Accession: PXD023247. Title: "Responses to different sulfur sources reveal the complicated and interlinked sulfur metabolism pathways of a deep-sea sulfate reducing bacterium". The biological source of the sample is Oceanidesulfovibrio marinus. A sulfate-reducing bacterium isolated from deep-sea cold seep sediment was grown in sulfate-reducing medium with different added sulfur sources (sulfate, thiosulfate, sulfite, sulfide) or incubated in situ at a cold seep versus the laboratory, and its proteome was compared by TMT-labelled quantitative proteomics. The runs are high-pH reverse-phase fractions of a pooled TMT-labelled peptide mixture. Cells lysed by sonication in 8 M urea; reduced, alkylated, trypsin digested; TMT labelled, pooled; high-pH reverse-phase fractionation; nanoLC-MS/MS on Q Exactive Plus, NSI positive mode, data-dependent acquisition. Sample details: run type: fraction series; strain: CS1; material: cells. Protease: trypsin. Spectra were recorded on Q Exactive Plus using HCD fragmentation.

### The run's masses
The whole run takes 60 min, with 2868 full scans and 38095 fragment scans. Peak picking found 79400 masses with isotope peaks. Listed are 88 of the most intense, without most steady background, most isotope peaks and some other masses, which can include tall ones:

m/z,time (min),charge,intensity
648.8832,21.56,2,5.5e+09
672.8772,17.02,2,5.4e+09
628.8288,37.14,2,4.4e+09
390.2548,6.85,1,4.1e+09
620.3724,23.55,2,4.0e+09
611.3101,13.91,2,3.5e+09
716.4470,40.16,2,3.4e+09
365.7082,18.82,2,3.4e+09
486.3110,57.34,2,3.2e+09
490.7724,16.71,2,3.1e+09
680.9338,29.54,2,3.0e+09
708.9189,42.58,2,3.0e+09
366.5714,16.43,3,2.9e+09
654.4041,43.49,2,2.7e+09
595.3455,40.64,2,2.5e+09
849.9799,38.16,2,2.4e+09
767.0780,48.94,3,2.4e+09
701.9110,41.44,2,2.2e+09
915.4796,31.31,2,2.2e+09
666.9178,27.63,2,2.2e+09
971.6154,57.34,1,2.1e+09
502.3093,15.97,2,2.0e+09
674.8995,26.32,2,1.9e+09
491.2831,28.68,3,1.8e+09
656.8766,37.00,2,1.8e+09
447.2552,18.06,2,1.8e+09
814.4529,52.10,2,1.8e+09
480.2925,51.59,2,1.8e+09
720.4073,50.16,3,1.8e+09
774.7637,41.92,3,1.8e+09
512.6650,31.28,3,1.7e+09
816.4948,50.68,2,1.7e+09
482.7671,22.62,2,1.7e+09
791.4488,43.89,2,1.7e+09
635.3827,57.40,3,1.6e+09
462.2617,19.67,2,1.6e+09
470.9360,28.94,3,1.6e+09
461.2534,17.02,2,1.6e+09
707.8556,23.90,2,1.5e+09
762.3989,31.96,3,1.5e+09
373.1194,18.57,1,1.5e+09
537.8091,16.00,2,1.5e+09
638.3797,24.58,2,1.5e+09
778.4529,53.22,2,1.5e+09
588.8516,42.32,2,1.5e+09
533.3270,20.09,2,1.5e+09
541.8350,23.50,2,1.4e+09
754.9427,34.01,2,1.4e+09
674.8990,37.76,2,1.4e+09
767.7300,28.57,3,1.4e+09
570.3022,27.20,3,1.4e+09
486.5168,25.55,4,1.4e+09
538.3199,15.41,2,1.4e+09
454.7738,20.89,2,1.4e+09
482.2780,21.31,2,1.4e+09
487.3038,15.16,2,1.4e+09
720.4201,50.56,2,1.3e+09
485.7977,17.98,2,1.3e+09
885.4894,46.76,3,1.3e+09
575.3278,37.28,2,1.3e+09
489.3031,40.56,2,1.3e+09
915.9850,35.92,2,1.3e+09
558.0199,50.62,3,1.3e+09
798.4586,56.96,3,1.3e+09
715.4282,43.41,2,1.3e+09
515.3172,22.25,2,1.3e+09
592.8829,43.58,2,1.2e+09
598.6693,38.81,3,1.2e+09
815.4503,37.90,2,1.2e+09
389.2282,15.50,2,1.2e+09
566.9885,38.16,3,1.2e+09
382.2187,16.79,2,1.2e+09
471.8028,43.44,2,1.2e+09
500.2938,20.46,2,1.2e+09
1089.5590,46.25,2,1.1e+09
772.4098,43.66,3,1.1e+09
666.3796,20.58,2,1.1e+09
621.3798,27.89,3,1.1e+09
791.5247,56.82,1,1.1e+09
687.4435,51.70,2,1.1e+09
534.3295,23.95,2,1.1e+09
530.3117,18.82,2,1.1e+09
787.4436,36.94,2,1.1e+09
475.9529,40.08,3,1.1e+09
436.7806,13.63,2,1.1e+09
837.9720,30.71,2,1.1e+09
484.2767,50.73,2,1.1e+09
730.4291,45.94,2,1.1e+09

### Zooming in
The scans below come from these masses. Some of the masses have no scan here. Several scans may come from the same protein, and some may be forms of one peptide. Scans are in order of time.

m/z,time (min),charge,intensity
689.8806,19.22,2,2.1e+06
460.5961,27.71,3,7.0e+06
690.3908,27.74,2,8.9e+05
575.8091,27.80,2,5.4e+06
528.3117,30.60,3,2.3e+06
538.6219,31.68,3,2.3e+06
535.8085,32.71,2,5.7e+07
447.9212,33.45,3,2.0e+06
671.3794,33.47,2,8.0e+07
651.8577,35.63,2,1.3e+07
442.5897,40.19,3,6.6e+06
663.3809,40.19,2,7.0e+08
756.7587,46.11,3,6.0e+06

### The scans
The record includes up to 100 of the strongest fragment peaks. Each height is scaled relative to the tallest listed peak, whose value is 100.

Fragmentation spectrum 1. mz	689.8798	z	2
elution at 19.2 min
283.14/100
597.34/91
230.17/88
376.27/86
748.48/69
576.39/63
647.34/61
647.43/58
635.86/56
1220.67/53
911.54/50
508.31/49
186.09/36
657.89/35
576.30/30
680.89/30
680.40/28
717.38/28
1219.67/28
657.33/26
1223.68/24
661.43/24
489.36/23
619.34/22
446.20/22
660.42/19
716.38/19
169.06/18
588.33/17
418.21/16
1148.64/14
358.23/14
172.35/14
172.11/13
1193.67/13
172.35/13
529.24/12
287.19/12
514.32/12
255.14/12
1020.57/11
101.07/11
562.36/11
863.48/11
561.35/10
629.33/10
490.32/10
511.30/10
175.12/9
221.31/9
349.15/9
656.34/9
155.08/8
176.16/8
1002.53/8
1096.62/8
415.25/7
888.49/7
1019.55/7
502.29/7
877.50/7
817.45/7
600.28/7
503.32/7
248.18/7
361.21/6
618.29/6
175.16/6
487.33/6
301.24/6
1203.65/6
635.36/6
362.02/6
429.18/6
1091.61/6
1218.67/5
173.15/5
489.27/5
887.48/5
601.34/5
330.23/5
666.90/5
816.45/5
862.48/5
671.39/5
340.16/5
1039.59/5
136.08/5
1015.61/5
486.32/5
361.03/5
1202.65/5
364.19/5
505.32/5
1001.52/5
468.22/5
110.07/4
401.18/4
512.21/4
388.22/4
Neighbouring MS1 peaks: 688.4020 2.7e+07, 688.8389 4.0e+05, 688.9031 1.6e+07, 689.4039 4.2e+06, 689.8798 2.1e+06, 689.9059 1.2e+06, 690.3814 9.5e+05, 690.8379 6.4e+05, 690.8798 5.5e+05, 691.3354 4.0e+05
Putative peptide: GQPGQYTASIK[TMT6plex] (prob. 0.99)
Protein: Hydrogenase iron-sulfur subunit (E8L03_09640, A0ABX6NEY9)
Annotated peaks:
- 283.14: b3
- 597.34: y9^2+
- 230.17: cleaved tag
- 376.27: y1
- 748.48: y5
- 576.39: y3
- 647.43: y4
- 911.54: y6
- 186.09: b2
- 489.36: y2
- 446.20: int PGQY
- 169.06: b2-NH3
- 588.33: y9-H2O^2+
- 1193.67: y9
- 255.14: a3
- 101.07: immonium Q
- 511.30: y7-H2O^2+
- 349.15: int GQY
- 1096.62: y8
- 618.29: int PGQYTA
- 340.16: b4
- 1039.59: y7
- 136.08: immonium Y
- 468.22: b5

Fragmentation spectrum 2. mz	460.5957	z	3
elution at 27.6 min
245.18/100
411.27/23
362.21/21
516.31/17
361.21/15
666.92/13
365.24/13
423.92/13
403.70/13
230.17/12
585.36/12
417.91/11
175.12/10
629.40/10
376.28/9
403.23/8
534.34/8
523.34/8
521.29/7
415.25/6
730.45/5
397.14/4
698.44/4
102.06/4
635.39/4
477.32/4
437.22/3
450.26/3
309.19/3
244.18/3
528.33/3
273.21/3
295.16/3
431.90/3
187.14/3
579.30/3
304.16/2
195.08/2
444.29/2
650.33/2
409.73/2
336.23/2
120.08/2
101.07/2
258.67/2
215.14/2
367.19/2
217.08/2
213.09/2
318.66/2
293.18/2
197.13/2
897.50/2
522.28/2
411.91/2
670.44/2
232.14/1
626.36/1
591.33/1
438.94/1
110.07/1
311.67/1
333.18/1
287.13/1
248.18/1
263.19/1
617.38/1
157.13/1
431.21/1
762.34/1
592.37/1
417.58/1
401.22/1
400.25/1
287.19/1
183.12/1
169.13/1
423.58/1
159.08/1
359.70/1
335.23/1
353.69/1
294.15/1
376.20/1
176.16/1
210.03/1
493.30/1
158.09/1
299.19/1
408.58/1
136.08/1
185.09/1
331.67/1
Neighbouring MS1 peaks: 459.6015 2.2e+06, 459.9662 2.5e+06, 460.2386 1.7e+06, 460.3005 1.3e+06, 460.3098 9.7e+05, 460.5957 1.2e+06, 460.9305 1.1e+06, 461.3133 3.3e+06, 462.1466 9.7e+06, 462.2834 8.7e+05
Putative peptide: [TMT6plex]-AGYETILVER (prob. 0.90)
Protein: Hydrogenase iron-sulfur subunit (E8L03_09640, A0ABX6NEY9)
Annotated peaks:
- 516.31: y4
- 230.17: cleaved tag
- 175.12: y1
- 629.40: y5
- 403.23: y3
- 521.29: b3
- 730.45: y6
- 102.06: immonium E
- 273.21: a1
- 304.16: y2
- 650.33: b4
- 287.13: y2-NH3
- 493.30: a3
- 158.09: y1-NH3
- 136.08: immonium Y

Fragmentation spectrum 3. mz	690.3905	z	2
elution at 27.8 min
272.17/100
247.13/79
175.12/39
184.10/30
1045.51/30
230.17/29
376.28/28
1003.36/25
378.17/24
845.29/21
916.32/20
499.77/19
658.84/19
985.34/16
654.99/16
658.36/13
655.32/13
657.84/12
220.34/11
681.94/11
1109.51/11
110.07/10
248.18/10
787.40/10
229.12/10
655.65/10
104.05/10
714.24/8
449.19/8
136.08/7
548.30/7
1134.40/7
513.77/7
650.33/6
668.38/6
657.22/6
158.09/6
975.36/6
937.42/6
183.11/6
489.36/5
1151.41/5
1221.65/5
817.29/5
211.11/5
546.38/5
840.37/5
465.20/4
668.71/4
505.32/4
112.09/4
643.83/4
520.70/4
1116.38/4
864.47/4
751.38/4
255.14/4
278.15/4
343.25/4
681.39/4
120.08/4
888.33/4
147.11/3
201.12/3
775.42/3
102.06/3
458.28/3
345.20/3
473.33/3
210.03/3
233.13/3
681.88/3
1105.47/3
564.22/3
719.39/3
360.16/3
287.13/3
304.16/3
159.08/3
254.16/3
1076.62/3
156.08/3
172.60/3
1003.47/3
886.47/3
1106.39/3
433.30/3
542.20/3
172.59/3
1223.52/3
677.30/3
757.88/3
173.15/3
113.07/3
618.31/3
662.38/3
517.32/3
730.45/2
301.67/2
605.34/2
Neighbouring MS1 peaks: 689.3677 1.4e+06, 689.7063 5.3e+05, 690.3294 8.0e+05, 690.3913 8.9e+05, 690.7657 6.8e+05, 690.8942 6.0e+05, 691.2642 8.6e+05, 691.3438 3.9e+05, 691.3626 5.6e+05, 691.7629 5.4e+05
The same neutral mass as scan 2, at another charge and at about the same time. The peaks in common include that scan's b4, y1, y2 and y6.
Putative peptide: [TMT6plex]-AGYETILVER (prob. 0.90)
Protein: Hydrogenase iron-sulfur subunit (E8L03_09640, A0ABX6NEY9)
Annotated peaks:
- 175.12: y1
- 230.17: cleaved tag
- 136.08: immonium Y
- 650.33: b4
- 158.09: y1-NH3
- 112.09: immonium R-NH3
- 864.47: b6
- 751.38: b5
- 681.39: p-H2O^2+
- 102.06: immonium E
- 681.88: p-NH3^2+
- 287.13: y2-NH3
- 304.16: y2
- 1076.62: b8
- 730.45: y6

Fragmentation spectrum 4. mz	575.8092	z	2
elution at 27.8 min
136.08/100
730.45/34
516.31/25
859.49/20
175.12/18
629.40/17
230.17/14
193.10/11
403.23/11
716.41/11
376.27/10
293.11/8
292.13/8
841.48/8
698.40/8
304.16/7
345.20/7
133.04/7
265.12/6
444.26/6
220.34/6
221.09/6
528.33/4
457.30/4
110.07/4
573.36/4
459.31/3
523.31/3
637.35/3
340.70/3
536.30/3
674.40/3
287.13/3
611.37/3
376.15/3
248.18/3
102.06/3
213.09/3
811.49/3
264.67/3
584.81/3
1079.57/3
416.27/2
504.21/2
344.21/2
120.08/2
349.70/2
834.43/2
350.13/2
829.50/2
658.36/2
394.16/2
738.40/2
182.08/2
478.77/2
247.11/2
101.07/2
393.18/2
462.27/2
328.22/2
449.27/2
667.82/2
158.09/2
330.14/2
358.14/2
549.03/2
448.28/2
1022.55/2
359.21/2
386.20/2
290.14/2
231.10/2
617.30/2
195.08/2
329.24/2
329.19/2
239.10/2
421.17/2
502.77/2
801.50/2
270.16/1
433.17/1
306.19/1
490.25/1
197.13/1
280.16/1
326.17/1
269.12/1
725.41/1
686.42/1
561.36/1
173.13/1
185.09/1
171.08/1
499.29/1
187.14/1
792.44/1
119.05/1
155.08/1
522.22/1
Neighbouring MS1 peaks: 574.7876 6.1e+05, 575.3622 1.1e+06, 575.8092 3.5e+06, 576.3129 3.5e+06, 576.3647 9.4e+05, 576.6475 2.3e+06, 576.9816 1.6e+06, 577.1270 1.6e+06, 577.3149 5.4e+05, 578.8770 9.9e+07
Compared with scan 2, this peptide measures about 229.16 Da lighter. Recurring here: scan 2's y1, y2, y3, y4, y5 and y6. Moved by the same mass: that scan's b3 to 292.13, b4 to 421.17.
Putative peptide: AGYETILVER (prob. 0.99)
Protein: Hydrogenase iron-sulfur subunit (E8L03_09640, A0ABX6NEY9)
Annotated peaks:
- 136.08: immonium Y
- 730.45: y6
- 516.31: y4
- 859.49: y7
- 175.12: y1
- 629.40: y5
- 193.10: int GY-CO
- 403.23: y3
- 293.11: int YE
- 292.13: b3
- 841.48: y7-H2O
- 304.16: y2
- 265.12: int YE-CO
- 221.09: int GY
- 287.13: y2-NH3
- 376.15: int YET-H2O
- 102.06: immonium E
- 213.09: int ET-H2O
- 1079.57: y9
- 504.21: b5-H2O
- 350.13: int GYE
- 394.16: int YET
- 101.07: a2
- 393.18: a4
- 328.22: int TIL
- 158.09: y1-NH3
- 1022.55: y8
- 386.20: y3-NH3
- 231.10: int ET
- 617.30: b6-H2O
- 421.17: b4
- 502.77: y8-H2O^2+
- 499.29: y4-NH3
- 522.22: b5

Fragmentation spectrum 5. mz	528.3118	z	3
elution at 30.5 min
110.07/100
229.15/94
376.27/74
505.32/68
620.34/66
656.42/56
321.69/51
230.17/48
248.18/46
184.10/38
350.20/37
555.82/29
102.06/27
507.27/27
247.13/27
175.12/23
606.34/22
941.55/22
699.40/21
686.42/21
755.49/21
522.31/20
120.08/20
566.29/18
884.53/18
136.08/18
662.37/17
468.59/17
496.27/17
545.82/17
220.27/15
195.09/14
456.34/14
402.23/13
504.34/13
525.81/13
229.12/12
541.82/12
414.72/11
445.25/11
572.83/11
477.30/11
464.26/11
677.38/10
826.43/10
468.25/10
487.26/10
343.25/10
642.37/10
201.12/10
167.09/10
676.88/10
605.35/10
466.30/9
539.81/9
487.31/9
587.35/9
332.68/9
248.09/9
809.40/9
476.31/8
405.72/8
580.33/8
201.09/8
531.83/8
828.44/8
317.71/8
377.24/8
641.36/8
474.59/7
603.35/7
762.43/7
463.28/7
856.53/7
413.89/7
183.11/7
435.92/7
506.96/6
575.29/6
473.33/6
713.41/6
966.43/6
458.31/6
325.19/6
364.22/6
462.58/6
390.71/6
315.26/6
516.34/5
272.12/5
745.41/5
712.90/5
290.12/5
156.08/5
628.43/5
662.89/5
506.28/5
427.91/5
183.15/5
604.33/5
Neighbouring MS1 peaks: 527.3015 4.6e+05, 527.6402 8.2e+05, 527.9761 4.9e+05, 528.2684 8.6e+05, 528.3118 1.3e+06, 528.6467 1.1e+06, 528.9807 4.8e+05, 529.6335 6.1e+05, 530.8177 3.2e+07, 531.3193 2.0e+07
Putative peptide: [TMT6plex]-LIAEVEGHEK[TMT6plex] (prob. 0.99)
Protein: Hydrogenase iron-sulfur subunit (E8L03_09640, A0ABX6NEY9)
Annotated peaks:
- 110.07: immonium H
- 376.27: y1
- 505.32: y2
- 656.42: b4
- 321.69: y3^2+
- 230.17: cleaved tag
- 350.20: y4^2+
- 102.06: immonium E
- 941.55: b7
- 699.40: y4
- 755.49: b5
- 522.31: p-H2O^3+
- 884.53: b6
- 456.34: b2
- 414.72: y5^2+
- 464.26: y6^2+
- 343.25: b1
- 642.37: y3
- 539.81: b8^2+
- 487.31: y2-H2O
- 405.72: y5-H2O^2+
- 828.44: y5
- 856.53: a6
- 315.26: a1
- 628.43: a4
- 604.33: b9^2+

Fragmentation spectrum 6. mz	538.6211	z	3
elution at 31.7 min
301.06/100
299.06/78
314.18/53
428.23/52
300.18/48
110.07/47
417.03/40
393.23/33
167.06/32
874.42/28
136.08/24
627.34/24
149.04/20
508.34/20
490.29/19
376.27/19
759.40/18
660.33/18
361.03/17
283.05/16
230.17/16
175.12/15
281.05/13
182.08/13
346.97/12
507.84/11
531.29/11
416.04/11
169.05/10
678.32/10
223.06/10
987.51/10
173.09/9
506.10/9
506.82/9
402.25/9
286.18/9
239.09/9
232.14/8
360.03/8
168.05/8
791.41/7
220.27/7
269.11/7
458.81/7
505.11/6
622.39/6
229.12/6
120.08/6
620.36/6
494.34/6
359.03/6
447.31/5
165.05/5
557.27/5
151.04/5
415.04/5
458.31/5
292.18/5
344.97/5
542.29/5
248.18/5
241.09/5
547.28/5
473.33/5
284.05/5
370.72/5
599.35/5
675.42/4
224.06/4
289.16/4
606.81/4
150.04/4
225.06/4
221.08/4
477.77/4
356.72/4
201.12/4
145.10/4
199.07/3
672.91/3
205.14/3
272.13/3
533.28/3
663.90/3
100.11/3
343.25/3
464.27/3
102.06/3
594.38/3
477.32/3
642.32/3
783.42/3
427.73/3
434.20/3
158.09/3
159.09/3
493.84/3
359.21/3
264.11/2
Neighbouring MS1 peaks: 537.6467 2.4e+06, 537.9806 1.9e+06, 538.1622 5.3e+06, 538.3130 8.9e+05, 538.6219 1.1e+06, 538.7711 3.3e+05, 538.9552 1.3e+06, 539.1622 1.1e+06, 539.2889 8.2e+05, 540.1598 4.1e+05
Putative peptide: [TMT6plex]-YPHLDVEELNR (prob. 0.99)
Protein: Hydrogenase iron-sulfur subunit (E8L03_09640, A0ABX6NEY9)
Annotated peaks:
- 314.18: b3^2+
- 428.23: b5^2+
- 110.07: immonium H
- 393.23: b1
- 874.42: y7
- 136.08: immonium Y
- 627.34: b3
- 490.29: b2
- 759.40: y6
- 660.33: y5
- 230.17: cleaved tag
- 175.12: y1
- 531.29: y4
- 987.51: y8
- 402.25: y3
- 542.29: b7^2+
- 370.72: b4^2+
- 599.35: a3
- 289.16: y2
- 606.81: b8^2+
- 477.77: b6^2+
- 272.13: y2-NH3
- 533.28: b7-H2O^2+
- 102.06: immonium E
- 642.32: y5-H2O
- 158.09: y1-NH3

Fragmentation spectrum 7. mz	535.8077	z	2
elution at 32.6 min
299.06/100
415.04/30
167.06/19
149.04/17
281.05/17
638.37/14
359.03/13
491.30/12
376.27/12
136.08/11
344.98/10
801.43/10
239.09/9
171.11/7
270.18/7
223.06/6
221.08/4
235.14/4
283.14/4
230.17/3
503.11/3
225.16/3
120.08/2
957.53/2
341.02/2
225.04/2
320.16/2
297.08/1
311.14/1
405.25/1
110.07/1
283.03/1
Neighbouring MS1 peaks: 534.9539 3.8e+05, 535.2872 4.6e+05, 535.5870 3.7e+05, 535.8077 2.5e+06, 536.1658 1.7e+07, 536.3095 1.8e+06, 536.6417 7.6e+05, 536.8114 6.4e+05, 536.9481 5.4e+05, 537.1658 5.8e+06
Putative peptide: IGVYFDK[TMT6plex] (prob. 0.99)
Protein: Hydrogenase iron-sulfur subunit (E8L03_09640, A0ABX6NEY9)
Annotated peaks:
- 638.37: y3
- 491.30: y2
- 376.27: y1
- 136.08: immonium Y
- 801.43: y4
- 171.11: b2
- 270.18: b3
- 230.17: cleaved tag
- 120.08: immonium F
- 957.53: y6
- 320.16: int GVY

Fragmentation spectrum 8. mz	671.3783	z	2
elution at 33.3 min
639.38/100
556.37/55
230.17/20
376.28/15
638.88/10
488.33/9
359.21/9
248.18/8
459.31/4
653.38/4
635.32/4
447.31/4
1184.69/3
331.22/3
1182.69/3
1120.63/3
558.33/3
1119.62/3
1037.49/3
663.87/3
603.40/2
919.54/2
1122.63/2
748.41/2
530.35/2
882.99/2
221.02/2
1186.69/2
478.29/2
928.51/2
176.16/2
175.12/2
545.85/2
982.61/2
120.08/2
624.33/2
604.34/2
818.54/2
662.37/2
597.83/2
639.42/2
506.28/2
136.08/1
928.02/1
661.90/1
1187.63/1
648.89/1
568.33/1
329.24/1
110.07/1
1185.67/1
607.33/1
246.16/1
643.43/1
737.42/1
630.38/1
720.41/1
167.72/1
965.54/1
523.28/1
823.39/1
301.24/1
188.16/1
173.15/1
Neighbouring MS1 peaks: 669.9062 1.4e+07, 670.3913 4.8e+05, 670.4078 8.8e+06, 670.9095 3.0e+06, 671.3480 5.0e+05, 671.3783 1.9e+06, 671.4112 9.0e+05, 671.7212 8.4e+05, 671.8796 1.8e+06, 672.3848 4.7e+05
Putative peptide: [TMT6plex]-EFELM[Oxidation]AK[TMT6plex] (prob. 0.90)
Protein: Hydrogenase iron-sulfur subunit (E8L03_09640, A0ABX6NEY9)
Annotated peaks:
- 639.38: p-CH4SO^2+
- 230.17: cleaved tag
- 376.28: y1
- 359.21: b1
- 635.32: b3
- 447.31: y2
- 331.22: a1
- 919.54: y6-CH4SO
- 748.41: b4
- 530.35: y3-CH4SO
- 478.29: a2
- 120.08: immonium F
- 662.37: p-H2O^2+
- 506.28: b2
- 607.33: a3
- 643.43: y4-CH4SO
- 720.41: a4
- 965.54: y6-H2O

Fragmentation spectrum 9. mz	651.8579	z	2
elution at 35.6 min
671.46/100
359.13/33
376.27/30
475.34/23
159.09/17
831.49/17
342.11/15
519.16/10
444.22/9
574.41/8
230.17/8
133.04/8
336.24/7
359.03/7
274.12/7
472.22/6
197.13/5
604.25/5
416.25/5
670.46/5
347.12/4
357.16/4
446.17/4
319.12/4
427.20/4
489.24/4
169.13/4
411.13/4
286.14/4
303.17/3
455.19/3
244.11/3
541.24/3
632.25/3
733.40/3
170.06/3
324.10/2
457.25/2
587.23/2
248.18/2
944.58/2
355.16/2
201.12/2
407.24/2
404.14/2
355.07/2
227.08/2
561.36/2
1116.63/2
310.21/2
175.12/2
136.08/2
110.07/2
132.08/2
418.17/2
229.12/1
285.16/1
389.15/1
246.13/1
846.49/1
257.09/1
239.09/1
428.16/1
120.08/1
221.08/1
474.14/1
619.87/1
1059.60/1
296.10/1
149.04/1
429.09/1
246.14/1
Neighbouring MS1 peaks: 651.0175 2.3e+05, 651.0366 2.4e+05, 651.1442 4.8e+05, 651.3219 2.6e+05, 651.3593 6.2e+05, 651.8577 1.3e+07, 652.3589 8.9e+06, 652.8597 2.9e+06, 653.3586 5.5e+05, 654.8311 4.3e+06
Putative peptide: WGDLC[Carbamidomethyl]PVVK[TMT6plex] (prob. 0.99)
Protein: Hydrogenase iron-sulfur subunit (E8L03_09640, A0ABX6NEY9)
Annotated peaks:
- 671.46: y4
- 359.13: b3
- 376.27: y1
- 475.34: y2
- 159.09: immonium W
- 831.49: y5
- 444.22: a4
- 574.41: y3
- 230.17: cleaved tag
- 133.04: immonium C(cam)
- 336.24: y4^2+
- 274.12: int LC[Carbamidomethyl]
- 472.22: b4
- 197.13: int PV
- 604.25: a5
- 416.25: y5^2+
- 357.16: int C[Carbamidomethyl]PV
- 446.17: int GDLC[Carbamidomethyl]
- 169.13: int PV-CO
- 286.14: int GDL
- 244.11: b2
- 632.25: b5
- 944.58: y6
- 201.12: int DL-CO
- 1116.63: y8
- 229.12: int DL
- 389.15: int DLC[Carbamidomethyl]
- 246.13: int LC[Carbamidomethyl]-CO
- 1059.60: y7

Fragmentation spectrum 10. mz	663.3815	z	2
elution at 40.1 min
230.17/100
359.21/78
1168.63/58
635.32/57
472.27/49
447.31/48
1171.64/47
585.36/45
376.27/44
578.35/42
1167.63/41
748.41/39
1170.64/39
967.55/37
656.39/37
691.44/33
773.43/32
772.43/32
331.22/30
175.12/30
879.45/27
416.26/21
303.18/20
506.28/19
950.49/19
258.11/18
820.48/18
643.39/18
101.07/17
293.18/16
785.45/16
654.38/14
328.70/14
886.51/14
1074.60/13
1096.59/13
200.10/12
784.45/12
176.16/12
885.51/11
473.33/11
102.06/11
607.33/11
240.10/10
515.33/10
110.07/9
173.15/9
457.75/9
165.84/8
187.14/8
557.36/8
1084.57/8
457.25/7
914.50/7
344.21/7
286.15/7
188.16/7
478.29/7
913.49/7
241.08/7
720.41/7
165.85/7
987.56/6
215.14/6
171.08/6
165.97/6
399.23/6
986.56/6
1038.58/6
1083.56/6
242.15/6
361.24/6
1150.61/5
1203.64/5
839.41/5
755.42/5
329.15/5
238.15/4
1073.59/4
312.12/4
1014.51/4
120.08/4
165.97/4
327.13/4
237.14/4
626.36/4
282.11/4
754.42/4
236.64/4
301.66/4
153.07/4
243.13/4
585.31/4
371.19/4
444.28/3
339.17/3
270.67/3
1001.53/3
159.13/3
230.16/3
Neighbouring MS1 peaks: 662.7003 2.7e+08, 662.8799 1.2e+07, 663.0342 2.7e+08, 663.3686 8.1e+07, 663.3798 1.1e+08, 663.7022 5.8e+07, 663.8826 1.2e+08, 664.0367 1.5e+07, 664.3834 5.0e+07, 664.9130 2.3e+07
Relative to scan 8, this peptide measures about 15.99 Da lighter. The peaks in common include that scan's b1, b2, b3, b4, y1 and y2.
Putative peptide: [TMT6plex]-EFELMAK[TMT6plex] (prob. 0.99)
Protein: Hydrogenase iron-sulfur subunit (E8L03_09640, A0ABX6NEY9)
Annotated peaks:
- 230.17: cleaved tag
- 359.21: b1
- 635.32: b3
- 447.31: y2
- 376.27: y1
- 578.35: y3
- 748.41: b4
- 967.55: y6
- 691.44: y4
- 331.22: a1
- 879.45: b5
- 506.28: b2
- 950.49: b6
- 820.48: y5
- 654.38: p-H2O^2+
- 102.06: immonium E
- 607.33: a3
- 478.29: a2
- 720.41: a4
- 120.08: immonium F
Probable co-eluting peptide: [TMT6plex]-NQLAQESTIEQVLQR, charge 3, m/z 662.70; its peaks: y1 175.12, y2 303.18, y3 416.26, b2 472.27, y4 515.33, b3 585.36, y5 643.39, b4 656.39, y6 772.43, b5 784.45, y7 885.51, b6 913.49, y8 986.56, y9 1073.59

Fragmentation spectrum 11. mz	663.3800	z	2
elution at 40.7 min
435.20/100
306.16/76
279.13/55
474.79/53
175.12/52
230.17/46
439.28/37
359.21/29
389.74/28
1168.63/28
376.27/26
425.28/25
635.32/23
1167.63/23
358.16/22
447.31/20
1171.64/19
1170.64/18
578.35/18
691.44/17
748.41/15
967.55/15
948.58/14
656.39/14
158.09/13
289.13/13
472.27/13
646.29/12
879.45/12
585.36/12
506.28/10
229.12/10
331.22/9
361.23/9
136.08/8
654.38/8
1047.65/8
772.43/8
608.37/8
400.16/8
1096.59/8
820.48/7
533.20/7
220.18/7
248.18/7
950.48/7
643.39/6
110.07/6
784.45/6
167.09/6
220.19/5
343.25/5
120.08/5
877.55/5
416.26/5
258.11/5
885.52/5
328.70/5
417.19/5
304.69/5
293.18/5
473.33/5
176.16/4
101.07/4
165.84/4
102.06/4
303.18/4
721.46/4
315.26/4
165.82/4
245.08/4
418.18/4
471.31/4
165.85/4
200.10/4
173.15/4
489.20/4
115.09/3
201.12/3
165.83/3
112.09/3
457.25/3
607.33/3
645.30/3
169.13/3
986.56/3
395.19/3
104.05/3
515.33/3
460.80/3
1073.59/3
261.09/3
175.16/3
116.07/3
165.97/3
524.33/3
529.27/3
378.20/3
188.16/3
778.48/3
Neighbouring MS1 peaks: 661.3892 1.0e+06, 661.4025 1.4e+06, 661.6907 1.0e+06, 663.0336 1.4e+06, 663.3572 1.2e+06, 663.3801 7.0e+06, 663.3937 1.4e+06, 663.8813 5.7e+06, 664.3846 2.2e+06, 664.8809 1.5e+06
Same precursor as scan 10. Recurring here: that scan's b5, b6, y1, y2, y3, y4, y5 and y6.
Putative peptide: [TMT6plex]-EFELMAK[TMT6plex] (prob. 0.99)
Protein: Hydrogenase iron-sulfur subunit (E8L03_09640, A0ABX6NEY9)
Annotated peaks:
- 230.17: cleaved tag
- 359.21: b1
- 376.27: y1
- 635.32: b3
- 447.31: y2
- 578.35: y3
- 691.44: y4
- 748.41: b4
- 967.55: y6
- 879.45: b5
- 506.28: b2
- 331.22: a1
- 654.38: p-H2O^2+
- 820.48: y5
- 950.48: b6
- 120.08: immonium F
- 102.06: immonium E
- 607.33: a3
- 104.05: immonium M

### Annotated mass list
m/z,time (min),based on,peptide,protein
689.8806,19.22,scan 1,GQPGQYTASIK[TMT6plex],Hydrogenase iron-sulfur subunit (A0ABX6NEY9)
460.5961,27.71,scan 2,[TMT6plex]-AGYETILVER,Hydrogenase iron-sulfur subunit (A0ABX6NEY9)
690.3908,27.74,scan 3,[TMT6plex]-AGYETILVER,Hydrogenase iron-sulfur subunit (A0ABX6NEY9)
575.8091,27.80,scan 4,AGYETILVER,Hydrogenase iron-sulfur subunit (A0ABX6NEY9)
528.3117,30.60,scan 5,[TMT6plex]-LIAEVEGHEK[TMT6plex],Hydrogenase iron-sulfur subunit (A0ABX6NEY9)
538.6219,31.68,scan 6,[TMT6plex]-YPHLDVEELNR,Hydrogenase iron-sulfur subunit (A0ABX6NEY9)
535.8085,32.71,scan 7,IGVYFDK[TMT6plex],Hydrogenase iron-sulfur subunit (A0ABX6NEY9)
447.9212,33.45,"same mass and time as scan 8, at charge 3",[TMT6plex]-EFELM[Oxidation]AK[TMT6plex],Hydrogenase iron-sulfur subunit (A0ABX6NEY9)
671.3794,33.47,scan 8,[TMT6plex]-EFELM[Oxidation]AK[TMT6plex],Hydrogenase iron-sulfur subunit (A0ABX6NEY9)
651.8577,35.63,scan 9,WGDLC[Carbamidomethyl]PVVK[TMT6plex],Hydrogenase iron-sulfur subunit (A0ABX6NEY9)
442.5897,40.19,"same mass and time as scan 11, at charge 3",[TMT6plex]-EFELMAK[TMT6plex],Hydrogenase iron-sulfur subunit (A0ABX6NEY9)
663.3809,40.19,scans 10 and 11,[TMT6plex]-EFELMAK[TMT6plex],Hydrogenase iron-sulfur subunit (A0ABX6NEY9)
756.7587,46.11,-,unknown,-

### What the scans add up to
- Scans 1, 2, 3, 4, 5, 6, 7, 8, 9, 10 and 11: 7 peptides of Hydrogenase iron-sulfur subunit (E8L03_09640, A0ABX6NEY9). These scans cover residues 5-11, 31-39, 137-147, 168-177, 209-218, 232-242 and 285-291 of its 766 residues.